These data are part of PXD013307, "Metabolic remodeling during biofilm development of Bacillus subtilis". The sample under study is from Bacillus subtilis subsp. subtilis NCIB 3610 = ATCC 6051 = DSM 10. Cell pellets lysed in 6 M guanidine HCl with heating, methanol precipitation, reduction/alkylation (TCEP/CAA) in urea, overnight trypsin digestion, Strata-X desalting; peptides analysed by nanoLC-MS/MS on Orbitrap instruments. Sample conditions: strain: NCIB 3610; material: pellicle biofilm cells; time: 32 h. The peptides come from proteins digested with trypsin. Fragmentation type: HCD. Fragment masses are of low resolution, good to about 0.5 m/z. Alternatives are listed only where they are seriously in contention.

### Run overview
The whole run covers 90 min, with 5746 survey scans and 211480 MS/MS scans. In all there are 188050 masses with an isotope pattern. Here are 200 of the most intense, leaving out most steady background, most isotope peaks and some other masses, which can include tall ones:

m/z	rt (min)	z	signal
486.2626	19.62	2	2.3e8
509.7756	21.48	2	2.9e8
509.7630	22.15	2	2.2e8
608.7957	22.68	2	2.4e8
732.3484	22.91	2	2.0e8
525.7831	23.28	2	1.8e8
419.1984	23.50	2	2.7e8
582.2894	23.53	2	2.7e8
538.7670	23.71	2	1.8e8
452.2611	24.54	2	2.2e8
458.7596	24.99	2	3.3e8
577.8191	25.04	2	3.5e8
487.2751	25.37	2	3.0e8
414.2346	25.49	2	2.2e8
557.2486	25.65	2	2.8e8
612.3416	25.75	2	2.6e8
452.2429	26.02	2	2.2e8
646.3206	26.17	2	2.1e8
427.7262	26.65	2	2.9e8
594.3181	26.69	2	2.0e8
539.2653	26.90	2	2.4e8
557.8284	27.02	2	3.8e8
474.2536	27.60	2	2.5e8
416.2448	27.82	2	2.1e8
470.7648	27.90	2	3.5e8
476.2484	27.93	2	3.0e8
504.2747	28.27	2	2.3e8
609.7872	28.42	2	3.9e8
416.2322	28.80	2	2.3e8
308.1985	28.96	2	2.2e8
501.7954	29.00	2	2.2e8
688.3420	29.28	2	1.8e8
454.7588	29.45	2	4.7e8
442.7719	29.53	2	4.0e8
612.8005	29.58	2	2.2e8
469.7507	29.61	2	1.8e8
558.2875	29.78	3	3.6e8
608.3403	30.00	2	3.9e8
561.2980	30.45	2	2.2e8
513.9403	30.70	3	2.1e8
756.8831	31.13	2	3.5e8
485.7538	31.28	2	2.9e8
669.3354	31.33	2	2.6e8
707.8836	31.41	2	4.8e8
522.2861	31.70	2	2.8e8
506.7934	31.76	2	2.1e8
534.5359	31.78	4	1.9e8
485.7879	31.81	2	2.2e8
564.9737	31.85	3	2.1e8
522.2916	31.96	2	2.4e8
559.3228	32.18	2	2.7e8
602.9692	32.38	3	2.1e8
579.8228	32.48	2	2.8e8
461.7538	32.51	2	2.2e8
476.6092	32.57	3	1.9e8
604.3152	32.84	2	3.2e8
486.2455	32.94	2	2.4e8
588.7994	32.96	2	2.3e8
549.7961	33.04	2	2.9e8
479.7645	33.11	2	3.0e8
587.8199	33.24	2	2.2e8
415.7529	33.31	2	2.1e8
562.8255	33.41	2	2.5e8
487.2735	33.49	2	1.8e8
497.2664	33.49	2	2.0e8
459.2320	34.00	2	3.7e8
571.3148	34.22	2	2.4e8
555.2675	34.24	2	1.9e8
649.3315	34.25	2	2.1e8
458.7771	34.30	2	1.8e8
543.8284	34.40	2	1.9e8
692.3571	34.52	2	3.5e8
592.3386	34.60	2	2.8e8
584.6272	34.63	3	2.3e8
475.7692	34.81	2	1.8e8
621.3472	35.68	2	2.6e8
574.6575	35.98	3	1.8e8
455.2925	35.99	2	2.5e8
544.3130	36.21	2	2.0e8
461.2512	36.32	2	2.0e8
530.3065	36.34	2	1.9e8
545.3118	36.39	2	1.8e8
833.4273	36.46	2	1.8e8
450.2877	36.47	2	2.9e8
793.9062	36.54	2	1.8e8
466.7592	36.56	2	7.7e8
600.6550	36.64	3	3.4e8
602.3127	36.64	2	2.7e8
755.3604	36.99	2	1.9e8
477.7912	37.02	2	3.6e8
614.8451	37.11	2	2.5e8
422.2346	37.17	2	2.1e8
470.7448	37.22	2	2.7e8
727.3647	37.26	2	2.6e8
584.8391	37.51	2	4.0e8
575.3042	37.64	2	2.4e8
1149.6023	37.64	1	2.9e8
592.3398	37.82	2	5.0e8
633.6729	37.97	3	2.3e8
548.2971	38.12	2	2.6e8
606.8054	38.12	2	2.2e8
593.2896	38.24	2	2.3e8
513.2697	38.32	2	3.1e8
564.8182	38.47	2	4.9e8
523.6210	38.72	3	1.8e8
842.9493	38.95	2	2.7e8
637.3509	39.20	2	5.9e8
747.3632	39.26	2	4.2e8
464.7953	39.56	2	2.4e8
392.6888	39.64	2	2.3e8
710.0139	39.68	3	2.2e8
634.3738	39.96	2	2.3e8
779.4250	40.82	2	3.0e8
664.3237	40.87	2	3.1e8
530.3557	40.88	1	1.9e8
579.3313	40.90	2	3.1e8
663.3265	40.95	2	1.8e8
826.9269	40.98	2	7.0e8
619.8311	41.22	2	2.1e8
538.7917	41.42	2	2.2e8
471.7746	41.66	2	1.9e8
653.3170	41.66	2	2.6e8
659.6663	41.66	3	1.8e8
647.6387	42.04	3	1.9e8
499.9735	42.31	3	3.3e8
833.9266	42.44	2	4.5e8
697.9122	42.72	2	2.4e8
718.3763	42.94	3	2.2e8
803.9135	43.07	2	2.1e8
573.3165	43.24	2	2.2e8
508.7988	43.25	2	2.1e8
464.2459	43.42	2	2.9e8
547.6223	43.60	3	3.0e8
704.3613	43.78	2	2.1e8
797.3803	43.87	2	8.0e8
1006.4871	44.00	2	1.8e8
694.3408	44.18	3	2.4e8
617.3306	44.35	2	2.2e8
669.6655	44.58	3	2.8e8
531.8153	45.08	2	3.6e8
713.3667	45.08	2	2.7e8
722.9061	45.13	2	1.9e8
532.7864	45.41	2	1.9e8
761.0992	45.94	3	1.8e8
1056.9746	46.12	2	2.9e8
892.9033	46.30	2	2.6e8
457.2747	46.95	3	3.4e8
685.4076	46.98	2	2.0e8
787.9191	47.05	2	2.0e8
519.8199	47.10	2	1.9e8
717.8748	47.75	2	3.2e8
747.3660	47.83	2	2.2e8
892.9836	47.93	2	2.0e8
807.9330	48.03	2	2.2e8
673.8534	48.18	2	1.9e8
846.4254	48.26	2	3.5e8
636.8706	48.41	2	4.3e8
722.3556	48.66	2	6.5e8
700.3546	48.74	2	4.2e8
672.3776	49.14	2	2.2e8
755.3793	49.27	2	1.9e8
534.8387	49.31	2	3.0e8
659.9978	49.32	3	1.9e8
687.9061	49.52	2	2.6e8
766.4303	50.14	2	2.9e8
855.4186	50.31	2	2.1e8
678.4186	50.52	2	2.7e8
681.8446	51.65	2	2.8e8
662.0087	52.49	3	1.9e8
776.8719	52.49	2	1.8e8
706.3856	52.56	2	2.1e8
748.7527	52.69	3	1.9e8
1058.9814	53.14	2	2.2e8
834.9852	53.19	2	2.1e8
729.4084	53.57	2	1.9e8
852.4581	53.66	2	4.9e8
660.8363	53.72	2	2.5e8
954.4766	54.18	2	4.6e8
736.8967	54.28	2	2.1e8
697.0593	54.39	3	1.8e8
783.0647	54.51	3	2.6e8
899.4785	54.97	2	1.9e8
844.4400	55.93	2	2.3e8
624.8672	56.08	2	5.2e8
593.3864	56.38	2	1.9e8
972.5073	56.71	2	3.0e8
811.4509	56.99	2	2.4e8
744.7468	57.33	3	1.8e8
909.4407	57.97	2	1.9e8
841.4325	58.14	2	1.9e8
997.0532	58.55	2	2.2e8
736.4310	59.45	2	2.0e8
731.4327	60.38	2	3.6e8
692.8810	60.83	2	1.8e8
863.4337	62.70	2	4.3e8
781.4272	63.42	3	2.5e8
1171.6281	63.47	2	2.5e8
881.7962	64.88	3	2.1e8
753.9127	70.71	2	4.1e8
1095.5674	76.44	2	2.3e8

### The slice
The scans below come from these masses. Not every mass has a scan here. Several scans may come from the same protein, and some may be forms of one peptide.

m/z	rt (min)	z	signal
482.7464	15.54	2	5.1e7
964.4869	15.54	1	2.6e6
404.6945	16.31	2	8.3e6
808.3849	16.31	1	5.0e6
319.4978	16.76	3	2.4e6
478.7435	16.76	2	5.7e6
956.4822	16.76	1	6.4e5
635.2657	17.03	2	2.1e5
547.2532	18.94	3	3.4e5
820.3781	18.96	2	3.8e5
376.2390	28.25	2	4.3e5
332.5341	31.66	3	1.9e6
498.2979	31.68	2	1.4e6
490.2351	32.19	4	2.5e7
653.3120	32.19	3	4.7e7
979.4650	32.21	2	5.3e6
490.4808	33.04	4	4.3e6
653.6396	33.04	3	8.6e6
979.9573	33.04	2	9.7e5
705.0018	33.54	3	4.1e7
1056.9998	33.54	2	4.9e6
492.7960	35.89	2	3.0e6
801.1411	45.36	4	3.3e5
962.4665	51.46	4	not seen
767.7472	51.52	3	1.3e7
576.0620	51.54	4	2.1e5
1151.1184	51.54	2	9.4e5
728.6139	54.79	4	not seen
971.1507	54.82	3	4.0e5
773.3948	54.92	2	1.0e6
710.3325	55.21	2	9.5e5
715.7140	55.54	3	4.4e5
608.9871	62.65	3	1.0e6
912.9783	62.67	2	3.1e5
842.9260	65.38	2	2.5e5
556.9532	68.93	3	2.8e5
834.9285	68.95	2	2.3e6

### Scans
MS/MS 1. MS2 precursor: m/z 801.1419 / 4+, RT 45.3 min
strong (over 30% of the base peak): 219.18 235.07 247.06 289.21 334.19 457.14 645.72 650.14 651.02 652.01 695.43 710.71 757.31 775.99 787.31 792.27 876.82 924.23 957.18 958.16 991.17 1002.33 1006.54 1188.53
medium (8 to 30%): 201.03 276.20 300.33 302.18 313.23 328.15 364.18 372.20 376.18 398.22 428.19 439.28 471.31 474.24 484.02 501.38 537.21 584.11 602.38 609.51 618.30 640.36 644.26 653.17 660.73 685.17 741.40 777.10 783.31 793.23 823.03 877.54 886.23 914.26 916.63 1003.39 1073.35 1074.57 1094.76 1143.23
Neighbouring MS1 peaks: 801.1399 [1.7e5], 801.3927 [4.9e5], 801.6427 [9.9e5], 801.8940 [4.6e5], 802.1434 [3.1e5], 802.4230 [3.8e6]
Peak annotations:
276.20 y2
334.19 b3
439.28 y3
537.21 y9²⁺
644.26 b12²⁺ or b6-NH3
650.14 y5
787.31 y6
876.82 y15²⁺
886.23 y23³⁺ or b8-H2O
957.18 b17²⁺
1002.33 y8
1003.39 y8+i
1073.35 y9
1188.53 b11
Plausible peptides: {"SVFVLDENGKVVYAEYVSEATNHPNYEK": 0.99}
Source protein: Thiol peroxidase (tpx, P80864)

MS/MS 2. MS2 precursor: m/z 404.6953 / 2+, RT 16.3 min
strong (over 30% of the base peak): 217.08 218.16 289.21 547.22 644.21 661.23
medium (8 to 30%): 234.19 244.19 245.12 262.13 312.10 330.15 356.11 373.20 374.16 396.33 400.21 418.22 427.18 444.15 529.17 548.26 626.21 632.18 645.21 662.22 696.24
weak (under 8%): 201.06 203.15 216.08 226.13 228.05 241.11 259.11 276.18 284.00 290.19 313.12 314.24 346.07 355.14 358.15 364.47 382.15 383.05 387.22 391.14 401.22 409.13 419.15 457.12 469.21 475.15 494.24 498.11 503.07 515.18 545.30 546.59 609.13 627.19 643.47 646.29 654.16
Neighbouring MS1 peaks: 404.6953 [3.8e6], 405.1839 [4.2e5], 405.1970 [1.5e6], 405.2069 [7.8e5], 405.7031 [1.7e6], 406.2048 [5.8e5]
Peak annotations:
218.16 y2
234.19 a2
244.19 b2-H2O
245.12 b2-NH3
262.13 b2
289.21 y3
373.20 b3-H2O
391.14 b3
400.21 y4-H2O
418.22 y4
419.15 y4+i
503.07 b4-NH3
547.22 y5
548.26 y5+i
644.21 b6-H2O
661.23 y6
Plausible peptides: {"FNEEAAK": 0.98}
Source protein: Thiol peroxidase (tpx, P80864)

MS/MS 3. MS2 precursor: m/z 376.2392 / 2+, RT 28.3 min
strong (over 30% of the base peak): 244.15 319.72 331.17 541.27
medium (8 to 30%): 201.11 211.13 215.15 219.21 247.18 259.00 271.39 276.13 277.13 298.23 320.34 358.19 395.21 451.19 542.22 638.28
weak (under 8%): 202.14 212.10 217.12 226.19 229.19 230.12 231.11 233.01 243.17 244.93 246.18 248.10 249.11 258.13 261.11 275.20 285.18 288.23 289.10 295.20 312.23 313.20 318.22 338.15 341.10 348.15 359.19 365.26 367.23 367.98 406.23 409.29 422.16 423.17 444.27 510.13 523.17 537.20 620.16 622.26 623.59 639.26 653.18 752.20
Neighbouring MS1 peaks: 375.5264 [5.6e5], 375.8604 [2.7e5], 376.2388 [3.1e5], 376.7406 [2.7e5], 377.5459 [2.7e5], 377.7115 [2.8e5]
Peak annotations:
211.13 b2
244.15 y2
271.39 y5²⁺
313.20 y3-H2O
319.72 y6²⁺
331.17 y3
444.27 y4
541.27 y5
542.22 y5+i
638.28 y6
639.26 y6+i
Plausible peptides: {"LPPLSPK": 0.99}
Source protein: Putative ADP-ribose pyrophosphatase YjhB (yjhB, C0SPC3)

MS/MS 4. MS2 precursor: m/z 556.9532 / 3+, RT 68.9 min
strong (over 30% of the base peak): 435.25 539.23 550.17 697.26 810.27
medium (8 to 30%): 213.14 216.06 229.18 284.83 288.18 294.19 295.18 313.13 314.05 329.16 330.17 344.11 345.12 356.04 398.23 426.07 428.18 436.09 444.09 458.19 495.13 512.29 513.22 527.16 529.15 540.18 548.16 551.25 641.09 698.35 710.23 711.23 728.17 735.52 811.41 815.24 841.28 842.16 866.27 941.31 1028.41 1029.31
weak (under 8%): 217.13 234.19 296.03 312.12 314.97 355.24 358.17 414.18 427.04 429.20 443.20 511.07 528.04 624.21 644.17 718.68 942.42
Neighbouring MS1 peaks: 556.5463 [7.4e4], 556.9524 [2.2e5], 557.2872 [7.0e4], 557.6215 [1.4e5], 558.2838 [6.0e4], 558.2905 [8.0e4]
Peak annotations:
216.06 b2
288.18 y2
313.13 b3
435.25 y3
436.09 y3+i
511.07 b5-NH3
550.17 y4
551.25 y4+i
624.21 b6-NH3
641.09 b6
697.26 y5
698.35 y5+i
710.23 b7-H2O
728.17 b7
810.27 y6
811.41 y6+i
841.28 b8-H2O
941.31 y7
942.42 y7+i
1028.41 y8
Plausible peptides: {"NTPSQLSMLFDFLR": 0.99}
Source protein: Putative ADP-ribose pyrophosphatase YjhB (yjhB, C0SPC3)

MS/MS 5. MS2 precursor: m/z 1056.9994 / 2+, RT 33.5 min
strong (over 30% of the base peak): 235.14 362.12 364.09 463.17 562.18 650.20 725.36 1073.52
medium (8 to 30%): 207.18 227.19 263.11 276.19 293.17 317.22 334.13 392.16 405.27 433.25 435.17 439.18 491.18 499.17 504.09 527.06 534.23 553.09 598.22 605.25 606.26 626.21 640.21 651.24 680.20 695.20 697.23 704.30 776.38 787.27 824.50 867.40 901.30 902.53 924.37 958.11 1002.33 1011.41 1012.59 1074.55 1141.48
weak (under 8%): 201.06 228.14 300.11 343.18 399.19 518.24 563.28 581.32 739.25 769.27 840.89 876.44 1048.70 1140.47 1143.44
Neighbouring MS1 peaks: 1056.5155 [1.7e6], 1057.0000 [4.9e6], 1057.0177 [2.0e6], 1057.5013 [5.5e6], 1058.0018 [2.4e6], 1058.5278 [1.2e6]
Against scan 1, this peptide measures about 1088.55 Da lighter. The peaks in common include scan 1's y2, y3, y5, y6, y8, y9 and y15²⁺.
Peak annotations:
276.19 y2
334.13 a3
362.12 b3
405.27 a4
433.25 b4
439.18 y3
534.23 a5
553.09 y4
562.18 b5
563.28 b5+i
650.20 y5
651.24 y5+i
697.23 a6
725.36 b6
769.27 y6-H2O
776.38 y13²⁺
787.27 y6
824.50 b7
840.89 y14²⁺
876.44 y15²⁺
901.30 y7
958.11 y16²⁺
1002.33 y8
1073.52 y9
1074.55 y9+i
Plausible peptides: {"VVYAEYVSEATNHPNYEK": 0.99}
Source protein: Thiol peroxidase (tpx, P80864)

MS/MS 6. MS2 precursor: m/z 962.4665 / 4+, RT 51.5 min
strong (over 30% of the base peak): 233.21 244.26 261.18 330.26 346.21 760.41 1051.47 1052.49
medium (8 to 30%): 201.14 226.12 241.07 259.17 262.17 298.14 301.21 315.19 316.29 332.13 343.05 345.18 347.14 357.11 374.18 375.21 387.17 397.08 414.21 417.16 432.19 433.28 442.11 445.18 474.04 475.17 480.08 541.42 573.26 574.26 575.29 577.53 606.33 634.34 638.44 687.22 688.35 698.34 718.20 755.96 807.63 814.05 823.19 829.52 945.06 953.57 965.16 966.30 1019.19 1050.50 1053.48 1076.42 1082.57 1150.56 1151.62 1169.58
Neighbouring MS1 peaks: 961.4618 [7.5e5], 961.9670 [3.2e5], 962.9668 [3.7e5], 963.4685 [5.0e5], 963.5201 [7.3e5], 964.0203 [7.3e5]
Relative to scan 3, this peptide measures about 3095.37 Da heavier. Shared peaks include scan 3's y2, y5 and y6.
Peak annotations:
233.21 a2
244.26 y2
261.18 b2
346.21 a3
374.18 b3
541.42 y5
638.44 y6
760.41 y20³⁺
1019.19 y18²⁺
1052.49 y29³⁺
1151.62 y10
Plausible peptides: {"IFIAC[Carbamidomethyl]SMTDGQGETGIETNHAAFFPEDRLPPLSPK": 0.90}
Source protein: Putative ADP-ribose pyrophosphatase YjhB (yjhB, C0SPC3)

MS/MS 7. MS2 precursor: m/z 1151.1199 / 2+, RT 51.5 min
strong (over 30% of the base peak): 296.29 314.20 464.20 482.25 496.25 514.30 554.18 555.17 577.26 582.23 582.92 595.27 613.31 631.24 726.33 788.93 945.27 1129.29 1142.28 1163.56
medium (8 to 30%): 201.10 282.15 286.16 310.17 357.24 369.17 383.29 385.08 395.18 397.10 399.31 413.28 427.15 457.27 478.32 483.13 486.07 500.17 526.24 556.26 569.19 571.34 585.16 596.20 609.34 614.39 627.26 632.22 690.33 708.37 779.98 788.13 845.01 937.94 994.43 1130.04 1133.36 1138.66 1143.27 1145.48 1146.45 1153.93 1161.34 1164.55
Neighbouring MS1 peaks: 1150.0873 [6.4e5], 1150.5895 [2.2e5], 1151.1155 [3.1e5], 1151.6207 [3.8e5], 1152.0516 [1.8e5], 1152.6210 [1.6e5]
Peak annotations:
201.10 b2
286.16 a3
314.20 b3
399.31 a4
427.15 b4
496.25 b5-H2O
514.30 b5
582.23 y10²⁺
595.27 b6-H2O
596.20 b6-H2O+i
613.31 b6
614.39 b6+i
631.24 y5
632.22 y5+i
708.37 b7-H2O
726.33 b7
845.01 y15²⁺
937.94 y17²⁺
994.43 y18²⁺
1138.66 b11
1142.28 precursor-H2O²⁺
1145.48 y10-H2O
1146.45 y10-H2O+i
1163.56 y10
1164.55 y10+i
Plausible peptides: {"VTIISVIPSIDTGVC[Carbamidomethyl]DAQTRR": 0.90}
Source protein: Thiol peroxidase (tpx, P80864)

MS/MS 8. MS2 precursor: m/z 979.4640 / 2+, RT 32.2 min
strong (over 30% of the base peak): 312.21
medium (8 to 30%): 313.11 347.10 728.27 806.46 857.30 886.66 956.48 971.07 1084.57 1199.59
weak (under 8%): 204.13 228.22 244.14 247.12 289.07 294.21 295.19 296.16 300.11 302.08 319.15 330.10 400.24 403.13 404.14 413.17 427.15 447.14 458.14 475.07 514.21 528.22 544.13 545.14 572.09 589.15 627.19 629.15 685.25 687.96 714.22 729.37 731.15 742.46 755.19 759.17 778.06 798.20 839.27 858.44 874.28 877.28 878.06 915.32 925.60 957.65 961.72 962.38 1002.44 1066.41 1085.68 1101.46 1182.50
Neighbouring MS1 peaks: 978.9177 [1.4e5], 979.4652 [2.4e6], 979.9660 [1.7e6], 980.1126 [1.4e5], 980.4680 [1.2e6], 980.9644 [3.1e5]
Peak annotations:
294.21 y2-H2O
312.21 y2
319.15 a2
330.10 b2-NH3
347.10 b2
404.14 b3
427.15 y3
447.14 a4
458.14 b4-NH3
475.07 b4
514.21 y4
572.09 b5-NH3
589.15 b5
627.19 y5
629.15 b6-NH3
728.27 y6
729.37 y6+i
759.17 b7
778.06 y14²⁺
806.46 y15²⁺
857.30 y7 or b8-NH3
874.28 b8
886.66 y16²⁺
956.48 y8
957.65 y8+i
1002.44 b9
1084.57 y9
1085.68 y9+i
1101.46 b10
1199.59 y10
Plausible peptides: {"WC[Carbamidomethyl]GANGIDKVETLSDHR": 0.99}
Source protein: Thiol peroxidase (tpx, P80864)

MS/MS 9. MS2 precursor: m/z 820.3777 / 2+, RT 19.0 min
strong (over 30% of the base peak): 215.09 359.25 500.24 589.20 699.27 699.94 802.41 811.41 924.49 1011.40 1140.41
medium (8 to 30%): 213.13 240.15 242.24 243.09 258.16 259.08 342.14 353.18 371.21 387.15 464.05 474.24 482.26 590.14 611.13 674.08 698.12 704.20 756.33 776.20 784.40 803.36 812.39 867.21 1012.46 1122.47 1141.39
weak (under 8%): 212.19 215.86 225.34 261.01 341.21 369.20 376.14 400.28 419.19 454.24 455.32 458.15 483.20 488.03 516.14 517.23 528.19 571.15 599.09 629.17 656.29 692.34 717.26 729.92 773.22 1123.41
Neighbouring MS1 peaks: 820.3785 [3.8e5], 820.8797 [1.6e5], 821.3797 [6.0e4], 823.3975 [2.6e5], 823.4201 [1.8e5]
Peak annotations:
215.09 a2
243.09 b2
341.21 y3-H2O
342.14 y3-NH3
353.18 b3-H2O
359.25 y3
371.21 b3
387.15 b7²⁺
482.26 b4-H2O
488.03 y4
500.24 b4
589.20 y5
590.14 y5+i
611.13 b5-H2O
629.17 b5
698.12 b6-H2O
699.27 y12²⁺ or b6-NH3
704.20 y6
756.33 b7-NH3 or y13²⁺
773.22 b7
811.41 precursor-H2O²⁺
867.21 y7
924.49 y8
1011.40 y9
1012.46 y9+i
1122.47 y10-H2O
1140.41 y10
1141.39 y10+i
Plausible peptides: {"EIKEESGYDTEPSR": 0.99}
Source protein: Putative ADP-ribose pyrophosphatase YjhB (yjhB, C0SPC3)

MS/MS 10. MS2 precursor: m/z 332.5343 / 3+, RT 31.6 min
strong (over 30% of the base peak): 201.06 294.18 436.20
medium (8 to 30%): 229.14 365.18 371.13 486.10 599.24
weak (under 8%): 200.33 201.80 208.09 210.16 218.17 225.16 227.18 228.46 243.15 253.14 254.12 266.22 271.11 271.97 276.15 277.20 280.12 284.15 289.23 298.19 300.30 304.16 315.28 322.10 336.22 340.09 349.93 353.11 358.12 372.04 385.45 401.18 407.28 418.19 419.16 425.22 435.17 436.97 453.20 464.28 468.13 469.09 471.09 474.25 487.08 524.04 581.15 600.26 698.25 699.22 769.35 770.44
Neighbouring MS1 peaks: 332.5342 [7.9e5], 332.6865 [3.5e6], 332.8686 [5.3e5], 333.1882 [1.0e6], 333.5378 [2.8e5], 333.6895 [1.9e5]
Peak annotations:
227.18 b2
280.12 b3-H2O
284.15 y2
298.19 b3
300.30 y5²⁺
371.13 y3
372.04 y3+i
425.22 b8²⁺
468.13 y4-H2O
486.10 y4
487.08 y4+i
599.24 y5
600.26 y5+i
698.25 y6
699.22 y6+i
769.35 y7
770.44 y7+i
Plausible peptides: {"LLAVLDSHK": 0.99}
Source protein: Putative ADP-ribose pyrophosphatase YjhB (yjhB, C0SPC3)

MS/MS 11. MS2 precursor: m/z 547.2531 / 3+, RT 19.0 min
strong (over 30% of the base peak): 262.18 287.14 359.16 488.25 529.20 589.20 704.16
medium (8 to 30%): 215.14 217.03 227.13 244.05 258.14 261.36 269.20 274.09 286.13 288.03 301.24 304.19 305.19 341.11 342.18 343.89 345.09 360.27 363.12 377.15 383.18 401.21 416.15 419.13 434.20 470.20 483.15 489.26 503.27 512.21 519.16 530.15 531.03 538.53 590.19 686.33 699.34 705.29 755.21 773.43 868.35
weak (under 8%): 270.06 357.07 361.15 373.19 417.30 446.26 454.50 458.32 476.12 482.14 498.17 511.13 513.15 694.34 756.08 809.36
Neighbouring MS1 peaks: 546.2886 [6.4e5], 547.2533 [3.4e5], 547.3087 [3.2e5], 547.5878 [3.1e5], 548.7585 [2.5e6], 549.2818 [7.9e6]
The same neutral mass as scan 9, at another charge and at about the same time. Recurring here: scan 9's b7, y3, y4, y5 and y6.
Peak annotations:
215.14 a2
244.05 y2-H2O
262.18 y2
341.11 y3-H2O
342.18 y3-NH3
359.16 y3
360.27 y3+i
434.20 y7²⁺
470.20 y4-H2O
482.14 b4-H2O
488.25 y4
489.26 y4+i
589.20 y5
590.19 y5+i
699.34 y12²⁺ or b6-NH3
704.16 y6
705.29 y6+i
773.43 b7
Plausible peptides: {"EIKEESGYDTEPSR": 0.99}
Source protein: Putative ADP-ribose pyrophosphatase YjhB (yjhB, C0SPC3)

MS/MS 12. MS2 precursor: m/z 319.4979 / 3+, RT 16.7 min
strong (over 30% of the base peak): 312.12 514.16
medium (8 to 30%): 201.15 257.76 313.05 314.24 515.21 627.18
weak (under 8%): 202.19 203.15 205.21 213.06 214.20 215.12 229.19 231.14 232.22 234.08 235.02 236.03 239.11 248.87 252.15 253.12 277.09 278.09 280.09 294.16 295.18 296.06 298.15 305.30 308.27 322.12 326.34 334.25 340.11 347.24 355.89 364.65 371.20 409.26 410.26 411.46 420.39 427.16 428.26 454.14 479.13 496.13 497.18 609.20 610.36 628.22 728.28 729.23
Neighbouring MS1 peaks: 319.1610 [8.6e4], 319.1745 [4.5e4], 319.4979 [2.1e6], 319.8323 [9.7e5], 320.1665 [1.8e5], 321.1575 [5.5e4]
Compared with scan 8, the neutral mass is about 1001.44 Da lighter. The peaks in common include scan 8's y2, y3, y4 and y5.
Peak annotations:
201.15 a2
213.06 b4-H2O²⁺
229.19 b2
257.76 y4²⁺
294.16 y2-H2O
312.12 y2
427.16 y3
428.26 y3+i
496.13 y4-H2O
514.16 y4
515.21 y4+i
627.18 y5
628.22 y5+i
Plausible peptides: {"VETLSDHR": 0.99}
Source protein: Thiol peroxidase (tpx, P80864)

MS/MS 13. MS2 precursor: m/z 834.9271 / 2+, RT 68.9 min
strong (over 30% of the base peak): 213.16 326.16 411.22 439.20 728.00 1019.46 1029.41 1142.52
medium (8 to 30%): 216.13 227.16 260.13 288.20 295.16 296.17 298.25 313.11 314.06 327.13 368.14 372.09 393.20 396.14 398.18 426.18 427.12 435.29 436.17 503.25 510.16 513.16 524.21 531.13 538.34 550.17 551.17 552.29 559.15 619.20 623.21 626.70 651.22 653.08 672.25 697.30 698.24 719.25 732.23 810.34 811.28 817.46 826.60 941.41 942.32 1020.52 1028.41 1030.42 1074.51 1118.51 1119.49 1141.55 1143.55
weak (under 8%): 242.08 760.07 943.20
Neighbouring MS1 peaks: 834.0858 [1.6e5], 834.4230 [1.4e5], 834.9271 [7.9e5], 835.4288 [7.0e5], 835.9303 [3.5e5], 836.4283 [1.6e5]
The same neutral mass as scan 4, in a different charge state and at about the same time. Recurring here: scan 4's b3, y2, y3, y4, y5, y6, y7 and y8.
Peak annotations:
216.13 b2
288.20 y2
295.16 b3-H2O
313.11 b3
372.09 a4
435.29 y3
510.16 b5-H2O
550.17 y4
623.21 b6-H2O
697.30 y5
810.34 y6
941.41 y7
1028.41 y8
1141.55 y9
Plausible peptides: {"NTPSQLSMLFDFLR": 0.99}
Source protein: Putative ADP-ribose pyrophosphatase YjhB (yjhB, C0SPC3)

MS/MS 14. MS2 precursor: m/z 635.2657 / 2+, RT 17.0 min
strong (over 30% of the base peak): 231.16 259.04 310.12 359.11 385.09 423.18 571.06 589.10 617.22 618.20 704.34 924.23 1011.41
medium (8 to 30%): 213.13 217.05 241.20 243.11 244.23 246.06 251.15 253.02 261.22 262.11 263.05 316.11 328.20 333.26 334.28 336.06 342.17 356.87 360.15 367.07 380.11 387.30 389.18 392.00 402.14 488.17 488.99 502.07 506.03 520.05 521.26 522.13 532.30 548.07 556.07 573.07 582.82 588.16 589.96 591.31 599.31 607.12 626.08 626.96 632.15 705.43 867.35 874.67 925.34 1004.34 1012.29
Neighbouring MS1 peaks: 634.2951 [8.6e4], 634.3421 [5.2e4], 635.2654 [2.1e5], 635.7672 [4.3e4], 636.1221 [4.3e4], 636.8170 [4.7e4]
Against scan 11, the neutral mass is about 370.22 Da lighter. Recurring here: scan 11's y2, y3, y4, y5 and y6.
Peak annotations:
231.16 a2
259.04 b2
262.11 y2
342.17 y3-NH3
359.11 y3
360.15 y3+i
385.09 b4-H2O
488.17 y4
548.07 b5-H2O
571.06 y10²⁺
589.10 y5
589.96 y5+i
626.08 precursor-H2O²⁺
704.34 y6
705.43 y6+i
867.35 y7
924.23 y8
925.34 y8+i
1011.41 y9
1012.29 y9+i
Plausible peptides: {"EESGYDTEPSR": 0.99}
Source protein: Putative ADP-ribose pyrophosphatase YjhB (yjhB, C0SPC3)

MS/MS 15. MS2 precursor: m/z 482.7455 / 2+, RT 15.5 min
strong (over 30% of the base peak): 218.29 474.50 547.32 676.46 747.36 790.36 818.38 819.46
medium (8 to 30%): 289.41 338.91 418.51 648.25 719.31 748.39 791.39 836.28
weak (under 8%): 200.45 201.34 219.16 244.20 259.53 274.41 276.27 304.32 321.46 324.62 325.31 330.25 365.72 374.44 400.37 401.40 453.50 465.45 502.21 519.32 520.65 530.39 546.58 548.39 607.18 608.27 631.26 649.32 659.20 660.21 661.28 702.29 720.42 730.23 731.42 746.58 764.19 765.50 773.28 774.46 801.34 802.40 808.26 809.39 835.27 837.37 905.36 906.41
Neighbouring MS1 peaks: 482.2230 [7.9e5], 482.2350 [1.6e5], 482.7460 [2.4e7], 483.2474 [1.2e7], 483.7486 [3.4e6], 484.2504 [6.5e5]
Against scan 2, the neutral mass is about 156.10 Da heavier. Recurring here: scan 2's y2, y3 and y5.
Peak annotations:
218.29 y2
276.27 a2
289.41 y3
304.32 b2
338.91 b5²⁺
418.51 y4 or b3
547.32 y5
548.39 y5+i
676.46 b5
747.36 b6
748.39 b6+i
818.38 b7
819.46 b7+i
Plausible peptides: {"RFNEEAAK": 0.99}
Source protein: Thiol peroxidase (tpx, P80864)

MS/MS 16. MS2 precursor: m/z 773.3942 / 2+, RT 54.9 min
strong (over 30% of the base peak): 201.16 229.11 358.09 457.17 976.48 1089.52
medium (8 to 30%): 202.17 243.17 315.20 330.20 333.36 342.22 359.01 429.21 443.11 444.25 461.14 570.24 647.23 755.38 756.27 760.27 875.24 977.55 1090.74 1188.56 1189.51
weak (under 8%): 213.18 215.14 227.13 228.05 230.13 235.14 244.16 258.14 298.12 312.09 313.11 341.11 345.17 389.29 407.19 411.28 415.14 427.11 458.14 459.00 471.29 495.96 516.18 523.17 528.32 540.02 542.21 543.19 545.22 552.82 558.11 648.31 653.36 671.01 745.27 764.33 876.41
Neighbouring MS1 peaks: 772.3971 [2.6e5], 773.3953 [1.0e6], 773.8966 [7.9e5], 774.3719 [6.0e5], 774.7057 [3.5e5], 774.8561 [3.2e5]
Peak annotations:
201.16 a2
229.11 b2
258.14 y2-H2O
315.20 y3-H2O
330.20 a3
341.11 b3-NH3
358.09 b3
359.01 b3+i
429.21 a4
443.11 y4-H2O
457.17 b4
458.14 b4+i
461.14 y4
542.21 a5
545.22 y9²⁺
570.24 b5
647.23 y5
648.31 y5+i
653.36 b6-H2O
760.27 y6
764.33 precursor-H2O²⁺
875.24 y7
876.41 y7+i
976.48 y8
977.55 y8+i
1089.52 y9
1188.56 y10
1189.51 y10+i
Plausible peptides: {"DIEVITDLWQGEK": 0.99}
Source protein: Putative ADP-ribose pyrophosphatase YjhB (yjhB, C0SPC3)

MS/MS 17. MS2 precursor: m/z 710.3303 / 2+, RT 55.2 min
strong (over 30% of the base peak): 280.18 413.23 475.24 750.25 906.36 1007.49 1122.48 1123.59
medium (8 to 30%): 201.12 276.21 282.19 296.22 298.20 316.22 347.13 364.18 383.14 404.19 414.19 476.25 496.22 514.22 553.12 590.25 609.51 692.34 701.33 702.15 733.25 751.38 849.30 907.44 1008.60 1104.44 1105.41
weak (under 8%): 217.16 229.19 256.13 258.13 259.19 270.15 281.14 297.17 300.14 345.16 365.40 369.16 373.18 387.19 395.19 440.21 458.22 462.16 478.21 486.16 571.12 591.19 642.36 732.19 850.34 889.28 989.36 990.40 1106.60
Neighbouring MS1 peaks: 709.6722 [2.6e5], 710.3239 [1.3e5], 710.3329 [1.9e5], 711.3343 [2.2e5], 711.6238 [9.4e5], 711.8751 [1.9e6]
Peak annotations:
258.13 y2-H2O
270.15 a3
276.21 y2
280.18 b3-H2O
298.20 b3
387.19 y3-NH3
395.19 b4-H2O
404.19 y3
413.23 b4
414.19 b4+i
458.22 y4-NH3
475.24 y4
476.25 y4+i
486.16 a5
496.22 b5-H2O
514.22 b5
571.12 b6
590.25 y5
591.19 y5+i
642.36 a7
701.33 precursor-H2O²⁺
732.19 y6-H2O
733.25 y6-NH3
750.25 y6
751.38 y6+i
849.30 y7
850.34 y7+i
889.28 y8-NH3
906.36 y8
907.44 y8+i
989.36 y9-H2O
1007.49 y9
1008.60 y9+i
1104.44 y10-H2O
1122.48 y10
1123.59 y10+i
Plausible peptides: {"PSIDTGVC[Carbamidomethyl]DAQTR": 0.99}
Source protein: Thiol peroxidase (tpx, P80864)

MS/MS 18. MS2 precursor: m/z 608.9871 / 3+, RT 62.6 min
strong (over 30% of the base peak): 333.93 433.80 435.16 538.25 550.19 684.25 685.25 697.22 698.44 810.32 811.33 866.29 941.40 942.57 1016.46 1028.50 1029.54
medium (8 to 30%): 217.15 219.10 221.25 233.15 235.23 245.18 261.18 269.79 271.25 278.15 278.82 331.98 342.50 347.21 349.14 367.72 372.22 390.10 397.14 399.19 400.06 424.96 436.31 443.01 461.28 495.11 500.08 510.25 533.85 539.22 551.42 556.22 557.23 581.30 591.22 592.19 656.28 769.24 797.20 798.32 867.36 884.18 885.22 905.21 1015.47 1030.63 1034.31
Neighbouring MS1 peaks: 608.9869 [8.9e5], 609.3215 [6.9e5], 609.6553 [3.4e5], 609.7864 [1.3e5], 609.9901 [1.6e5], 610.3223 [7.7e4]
Compared with scan 13, this peptide measures about 156.10 Da heavier. Recurring here: scan 13's y3, y4, y5, y6, y7 and y8. Moved by the same mass: scan 13's b2 to 372.22 (b3 here).
Peak annotations:
235.23 b4²⁺
278.82 b5²⁺
349.14 y5²⁺
372.22 b3
390.10 b7-H2O²⁺
399.19 b7²⁺
433.80 b8-H2O²⁺
435.16 y3
436.31 y3+i
550.19 y4
556.22 b5
557.23 b5+i
656.28 a6
684.25 b6
685.25 b6+i
697.22 y5
769.24 b13²⁺
810.32 y6
941.40 y7
1015.47 b9
1028.50 y8
1029.54 y8+i
Plausible peptides: {"RNTPSQLSMLFDFLR": 0.99}
Source protein: Putative ADP-ribose pyrophosphatase YjhB (yjhB, C0SPC3)

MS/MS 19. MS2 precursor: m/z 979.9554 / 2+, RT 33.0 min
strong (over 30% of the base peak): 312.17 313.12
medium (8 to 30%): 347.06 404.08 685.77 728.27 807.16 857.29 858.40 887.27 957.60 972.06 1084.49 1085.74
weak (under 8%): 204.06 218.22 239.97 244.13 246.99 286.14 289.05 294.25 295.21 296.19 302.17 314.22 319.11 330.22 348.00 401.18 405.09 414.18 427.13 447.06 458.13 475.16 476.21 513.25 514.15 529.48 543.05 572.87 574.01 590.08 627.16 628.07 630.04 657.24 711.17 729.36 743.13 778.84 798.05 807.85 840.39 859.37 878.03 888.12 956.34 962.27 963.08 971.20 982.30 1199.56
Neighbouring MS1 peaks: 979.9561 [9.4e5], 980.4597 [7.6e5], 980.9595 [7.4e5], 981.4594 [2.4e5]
Relative to scan 8, this peptide measures about 0.98 Da heavier. Recurring here: that scan's y2, y3, y4, y5, y6, y8, y9 and y10.
Peak annotations:
312.17 y2
319.11 a2
347.06 b2
404.08 b3
405.09 b3+i
427.13 y3
447.06 a4
475.16 b4
476.21 b4+i
514.15 y4
590.08 b5
627.16 y5
630.04 b6-NH3
685.77 y12²⁺
711.17 y6-NH3
728.27 y6
729.36 y6+i
743.13 b7-NH3
807.16 y15²⁺
840.39 y7-NH3
857.29 y7 or b8-H2O
887.27 y16²⁺
956.34 y8
1084.49 y9
1199.56 y10
Plausible peptides: {"WC[Carbamidomethyl]GAN[Deamidated]GIDKVETLSDHR": 0.95}
Source protein: Thiol peroxidase (tpx, P80864)

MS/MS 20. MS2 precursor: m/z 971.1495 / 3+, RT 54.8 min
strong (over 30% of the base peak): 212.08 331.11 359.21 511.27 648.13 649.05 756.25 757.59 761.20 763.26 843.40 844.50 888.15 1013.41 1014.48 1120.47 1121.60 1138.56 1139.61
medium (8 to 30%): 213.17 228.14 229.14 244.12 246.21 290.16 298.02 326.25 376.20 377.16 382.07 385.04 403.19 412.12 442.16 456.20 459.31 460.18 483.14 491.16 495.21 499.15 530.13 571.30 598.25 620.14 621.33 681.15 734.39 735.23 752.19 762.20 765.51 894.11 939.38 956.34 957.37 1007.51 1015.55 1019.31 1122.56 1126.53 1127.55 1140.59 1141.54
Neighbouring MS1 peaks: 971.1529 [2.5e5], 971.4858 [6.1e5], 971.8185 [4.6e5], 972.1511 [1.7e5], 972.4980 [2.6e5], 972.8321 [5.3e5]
Peak annotations:
228.14 y2-H2O
246.21 y2
377.16 b3-H2O or b6²⁺
442.16 y4-NH3
459.31 y4
571.30 y5-NH3
752.19 b6
756.25 y7
843.40 y8
844.50 y8+i
939.38 y9-NH3
956.34 y9
957.37 y9+i
1013.41 y10
1120.47 b9-H2O
1126.53 y11
1138.56 b9
Plausible peptides: {"EKHDELWSLPGGFC[Carbamidomethyl]EIGLSPAENVVK": 0.90}
Source protein: Putative ADP-ribose pyrophosphatase YjhB (yjhB, C0SPC3)

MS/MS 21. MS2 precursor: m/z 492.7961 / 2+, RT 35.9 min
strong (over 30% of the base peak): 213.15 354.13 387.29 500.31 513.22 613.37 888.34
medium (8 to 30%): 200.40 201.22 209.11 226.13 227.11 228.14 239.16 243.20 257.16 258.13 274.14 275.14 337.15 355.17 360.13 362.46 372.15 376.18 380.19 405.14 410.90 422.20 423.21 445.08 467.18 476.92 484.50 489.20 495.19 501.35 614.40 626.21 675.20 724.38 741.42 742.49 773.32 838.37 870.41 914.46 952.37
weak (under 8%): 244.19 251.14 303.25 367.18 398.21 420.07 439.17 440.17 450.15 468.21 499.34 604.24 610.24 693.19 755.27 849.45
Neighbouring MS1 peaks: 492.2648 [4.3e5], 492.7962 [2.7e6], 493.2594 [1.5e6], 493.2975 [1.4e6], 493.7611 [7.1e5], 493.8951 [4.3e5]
Peak annotations:
226.13 b2-H2O
251.14 y4²⁺
257.16 y2-NH3
274.14 y2
354.13 b3-H2O
372.15 b3
387.29 y3
467.18 b4-H2O
500.31 y4
501.35 y4+i
613.37 y5
614.40 y5+i
741.42 y6
742.49 y6+i
Plausible peptides: {"ENQILLVR": 0.99}
Source protein: Putative ADP-ribose pyrophosphatase YjhB (yjhB, C0SPC3)

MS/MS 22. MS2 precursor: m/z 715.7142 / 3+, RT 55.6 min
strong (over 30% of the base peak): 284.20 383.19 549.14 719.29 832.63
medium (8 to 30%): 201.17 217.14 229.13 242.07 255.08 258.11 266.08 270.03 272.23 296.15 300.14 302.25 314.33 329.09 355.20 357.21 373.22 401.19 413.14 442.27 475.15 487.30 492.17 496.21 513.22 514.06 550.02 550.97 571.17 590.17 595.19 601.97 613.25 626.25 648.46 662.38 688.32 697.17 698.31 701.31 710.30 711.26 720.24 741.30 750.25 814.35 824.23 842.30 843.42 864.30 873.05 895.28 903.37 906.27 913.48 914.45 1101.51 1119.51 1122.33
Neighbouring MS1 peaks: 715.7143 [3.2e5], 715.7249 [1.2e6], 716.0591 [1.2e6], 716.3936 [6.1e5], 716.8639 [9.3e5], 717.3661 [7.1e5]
Relative to scan 7, this peptide measures about 156.10 Da lighter. Shared peaks include that scan's b2, b3 and b6. Shifted by that mass: scan 7's y5 to 475.15 (y4 here).
Peak annotations:
201.17 b2
314.33 b3
475.15 y4
590.17 y5
613.25 b6
710.30 y13²⁺
750.25 y6
906.27 y8
1122.33 y10
Plausible peptides: {"VTIISVIPSIDTGVC[Carbamidomethyl]DAQTR": 0.99}
Source protein: Thiol peroxidase (tpx, P80864)

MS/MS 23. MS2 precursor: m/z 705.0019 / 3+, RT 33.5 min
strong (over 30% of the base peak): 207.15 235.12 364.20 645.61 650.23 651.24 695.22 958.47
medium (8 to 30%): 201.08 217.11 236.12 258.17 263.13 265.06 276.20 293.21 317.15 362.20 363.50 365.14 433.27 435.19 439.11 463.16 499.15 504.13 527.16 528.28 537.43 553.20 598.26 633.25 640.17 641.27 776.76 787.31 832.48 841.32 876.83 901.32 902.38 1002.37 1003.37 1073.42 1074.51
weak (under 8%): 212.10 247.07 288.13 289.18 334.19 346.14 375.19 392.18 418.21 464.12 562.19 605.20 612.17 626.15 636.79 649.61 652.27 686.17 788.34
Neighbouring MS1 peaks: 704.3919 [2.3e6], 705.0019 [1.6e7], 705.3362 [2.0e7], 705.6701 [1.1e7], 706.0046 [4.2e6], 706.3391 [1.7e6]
Same neutral mass as scan 5, in a different charge state and at about the same time. Recurring here: scan 5's y5, y6, y7, y8, y9, y13²⁺, y14²⁺ and y15²⁺.
Peak annotations:
276.20 y2
334.19 a3
362.20 b3
433.27 b4
439.11 y3
537.43 y9²⁺
553.20 y4
562.19 b5
633.25 y5-NH3
645.61 y11²⁺
650.23 y5
651.24 y5+i
695.22 y12²⁺
776.76 y13²⁺
787.31 y6
788.34 y6+i
841.32 y14²⁺
876.83 y15²⁺
901.32 y7
1002.37 y8
1003.37 y8+i
1073.42 y9
Plausible peptides: {"VVYAEYVSEATNHPNYEK": 0.99}
Source protein: Thiol peroxidase (tpx, P80864)

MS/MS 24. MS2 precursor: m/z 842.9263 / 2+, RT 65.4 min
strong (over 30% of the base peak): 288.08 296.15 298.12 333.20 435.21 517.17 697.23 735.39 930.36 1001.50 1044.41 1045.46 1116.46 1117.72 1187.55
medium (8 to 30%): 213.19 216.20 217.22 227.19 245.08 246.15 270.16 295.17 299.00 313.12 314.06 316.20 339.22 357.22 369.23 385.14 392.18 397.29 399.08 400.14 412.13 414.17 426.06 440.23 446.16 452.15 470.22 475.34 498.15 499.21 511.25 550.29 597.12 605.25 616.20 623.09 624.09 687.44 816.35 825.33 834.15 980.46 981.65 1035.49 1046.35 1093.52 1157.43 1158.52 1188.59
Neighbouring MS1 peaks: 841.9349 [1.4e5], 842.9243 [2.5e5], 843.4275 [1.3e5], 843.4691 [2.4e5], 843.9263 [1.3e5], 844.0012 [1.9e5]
Against scan 13, this peptide measures about 16.00 Da heavier. Shared peaks include scan 13's b3, y2, y3, y4 and y5. Shifted by that mass: scan 13's y8 to 1044.41, y9 to 1157.43.
Peak annotations:
270.16 y2-H2O
288.08 y2
295.17 b3-H2O
296.15 b3-NH3
313.12 b3
400.14 b4
435.21 y3
511.25 b5-NH3
550.29 y4
697.23 y5
735.39 y12²⁺
834.15 precursor-H2O²⁺
1044.41 y8
1045.46 y8+i
1157.43 y9
Plausible peptides: {"NTPSQLSM[Oxidation]LFDFLR": 0.99}
Source protein: Putative ADP-ribose pyrophosphatase YjhB (yjhB, C0SPC3)

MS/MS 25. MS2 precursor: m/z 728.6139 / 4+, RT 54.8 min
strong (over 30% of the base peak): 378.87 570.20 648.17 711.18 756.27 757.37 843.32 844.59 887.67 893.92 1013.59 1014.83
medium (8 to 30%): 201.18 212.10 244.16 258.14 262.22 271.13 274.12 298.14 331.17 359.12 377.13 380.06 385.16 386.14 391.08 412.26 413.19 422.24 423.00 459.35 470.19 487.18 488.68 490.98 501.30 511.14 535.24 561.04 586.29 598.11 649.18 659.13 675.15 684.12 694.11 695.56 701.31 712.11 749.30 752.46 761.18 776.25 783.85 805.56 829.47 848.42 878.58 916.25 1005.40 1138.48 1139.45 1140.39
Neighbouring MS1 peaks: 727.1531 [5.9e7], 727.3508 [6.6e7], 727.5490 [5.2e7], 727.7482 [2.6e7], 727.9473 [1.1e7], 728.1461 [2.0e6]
Same neutral mass as scan 20, in a different charge state and at about the same time. Recurring here: scan 20's b6, b9, y4, y7, y8 and y10.
Peak annotations:
258.14 b2
377.13 b3-H2O or b6²⁺
378.87 y7²⁺
422.24 y8²⁺
459.35 y4
570.20 b9²⁺ or y5-H2O
659.13 y6
749.30 b13²⁺
752.46 b6
756.27 y7
757.37 y7+i
843.32 y8
887.67 y17²⁺
1013.59 y10
1138.48 b9
1139.45 b9+i
Plausible peptides: {"EKHDELWSLPGGFC[Carbamidomethyl]EIGLSPAENVVK": 0.90}
Source protein: Putative ADP-ribose pyrophosphatase YjhB (yjhB, C0SPC3)

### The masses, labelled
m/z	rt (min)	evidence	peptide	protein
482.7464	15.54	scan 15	RFNEEAAK	tpx
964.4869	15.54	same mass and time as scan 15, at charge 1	RFNEEAAK	tpx
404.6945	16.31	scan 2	FNEEAAK	tpx
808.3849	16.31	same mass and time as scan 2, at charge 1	FNEEAAK	tpx
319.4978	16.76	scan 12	VETLSDHR	tpx
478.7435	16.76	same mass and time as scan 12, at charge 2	VETLSDHR	tpx
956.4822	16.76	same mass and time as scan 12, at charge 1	VETLSDHR	tpx
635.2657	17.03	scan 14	EESGYDTEPSR	yjhB
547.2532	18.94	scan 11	EIKEESGYDTEPSR	yjhB
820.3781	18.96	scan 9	EIKEESGYDTEPSR	yjhB
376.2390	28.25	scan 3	LPPLSPK	yjhB
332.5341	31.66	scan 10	LLAVLDSHK	yjhB
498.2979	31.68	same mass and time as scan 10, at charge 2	LLAVLDSHK	yjhB
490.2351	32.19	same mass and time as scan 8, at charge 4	WC[Carbamidomethyl]GANGIDKVETLSDHR	tpx
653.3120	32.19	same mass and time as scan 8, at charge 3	WC[Carbamidomethyl]GANGIDKVETLSDHR	tpx
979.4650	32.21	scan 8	WC[Carbamidomethyl]GANGIDKVETLSDHR	tpx
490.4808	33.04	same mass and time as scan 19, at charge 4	WC[Carbamidomethyl]GAN[Deamidated]GIDKVETLSDHR	tpx
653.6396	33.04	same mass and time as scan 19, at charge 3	WC[Carbamidomethyl]GAN[Deamidated]GIDKVETLSDHR	tpx
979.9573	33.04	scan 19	WC[Carbamidomethyl]GAN[Deamidated]GIDKVETLSDHR	tpx
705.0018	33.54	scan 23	VVYAEYVSEATNHPNYEK	tpx
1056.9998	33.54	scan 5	VVYAEYVSEATNHPNYEK	tpx
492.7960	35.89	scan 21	ENQILLVR	yjhB
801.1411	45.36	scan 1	SVFVLDENGKVVYAEYVSEATNHPNYEK	tpx
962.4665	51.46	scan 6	IFIAC[Carbamidomethyl]SMTDGQGETGIETNHAAFFPEDRLPPLSPK	yjhB
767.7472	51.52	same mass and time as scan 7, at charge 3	VTIISVIPSIDTGVC[Carbamidomethyl]DAQTRR	tpx
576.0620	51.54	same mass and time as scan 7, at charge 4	VTIISVIPSIDTGVC[Carbamidomethyl]DAQTRR	tpx
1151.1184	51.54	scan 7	VTIISVIPSIDTGVC[Carbamidomethyl]DAQTRR	tpx
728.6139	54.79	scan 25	EKHDELWSLPGGFC[Carbamidomethyl]EIGLSPAENVVK	yjhB
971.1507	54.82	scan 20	EKHDELWSLPGGFC[Carbamidomethyl]EIGLSPAENVVK	yjhB
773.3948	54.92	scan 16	DIEVITDLWQGEK	yjhB
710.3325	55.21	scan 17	PSIDTGVC[Carbamidomethyl]DAQTR	tpx
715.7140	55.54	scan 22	VTIISVIPSIDTGVC[Carbamidomethyl]DAQTR	tpx
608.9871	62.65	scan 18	RNTPSQLSMLFDFLR	yjhB
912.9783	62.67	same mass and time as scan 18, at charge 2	RNTPSQLSMLFDFLR	yjhB
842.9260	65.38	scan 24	NTPSQLSM[Oxidation]LFDFLR	yjhB
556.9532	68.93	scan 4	NTPSQLSMLFDFLR	yjhB
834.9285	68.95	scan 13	NTPSQLSMLFDFLR	yjhB

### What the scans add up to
- Scans 1, 2, 5, 7, 8, 12, 15, 17, 19, 22 and 23: 9 peptides of Thiol peroxidase (tpx, P80864). These scans cover residues 46-73, 93-109 and 130-157 of its 167 residues.
- Scans 3, 4, 6, 9, 10, 11, 13, 14, 16, 18, 20, 21, 24 and 25: 10 peptides of Putative ADP-ribose pyrophosphatase YjhB (yjhB, C0SPC3). These scans cover residues 53-65, 81-137 and 150-199 of its 208 residues.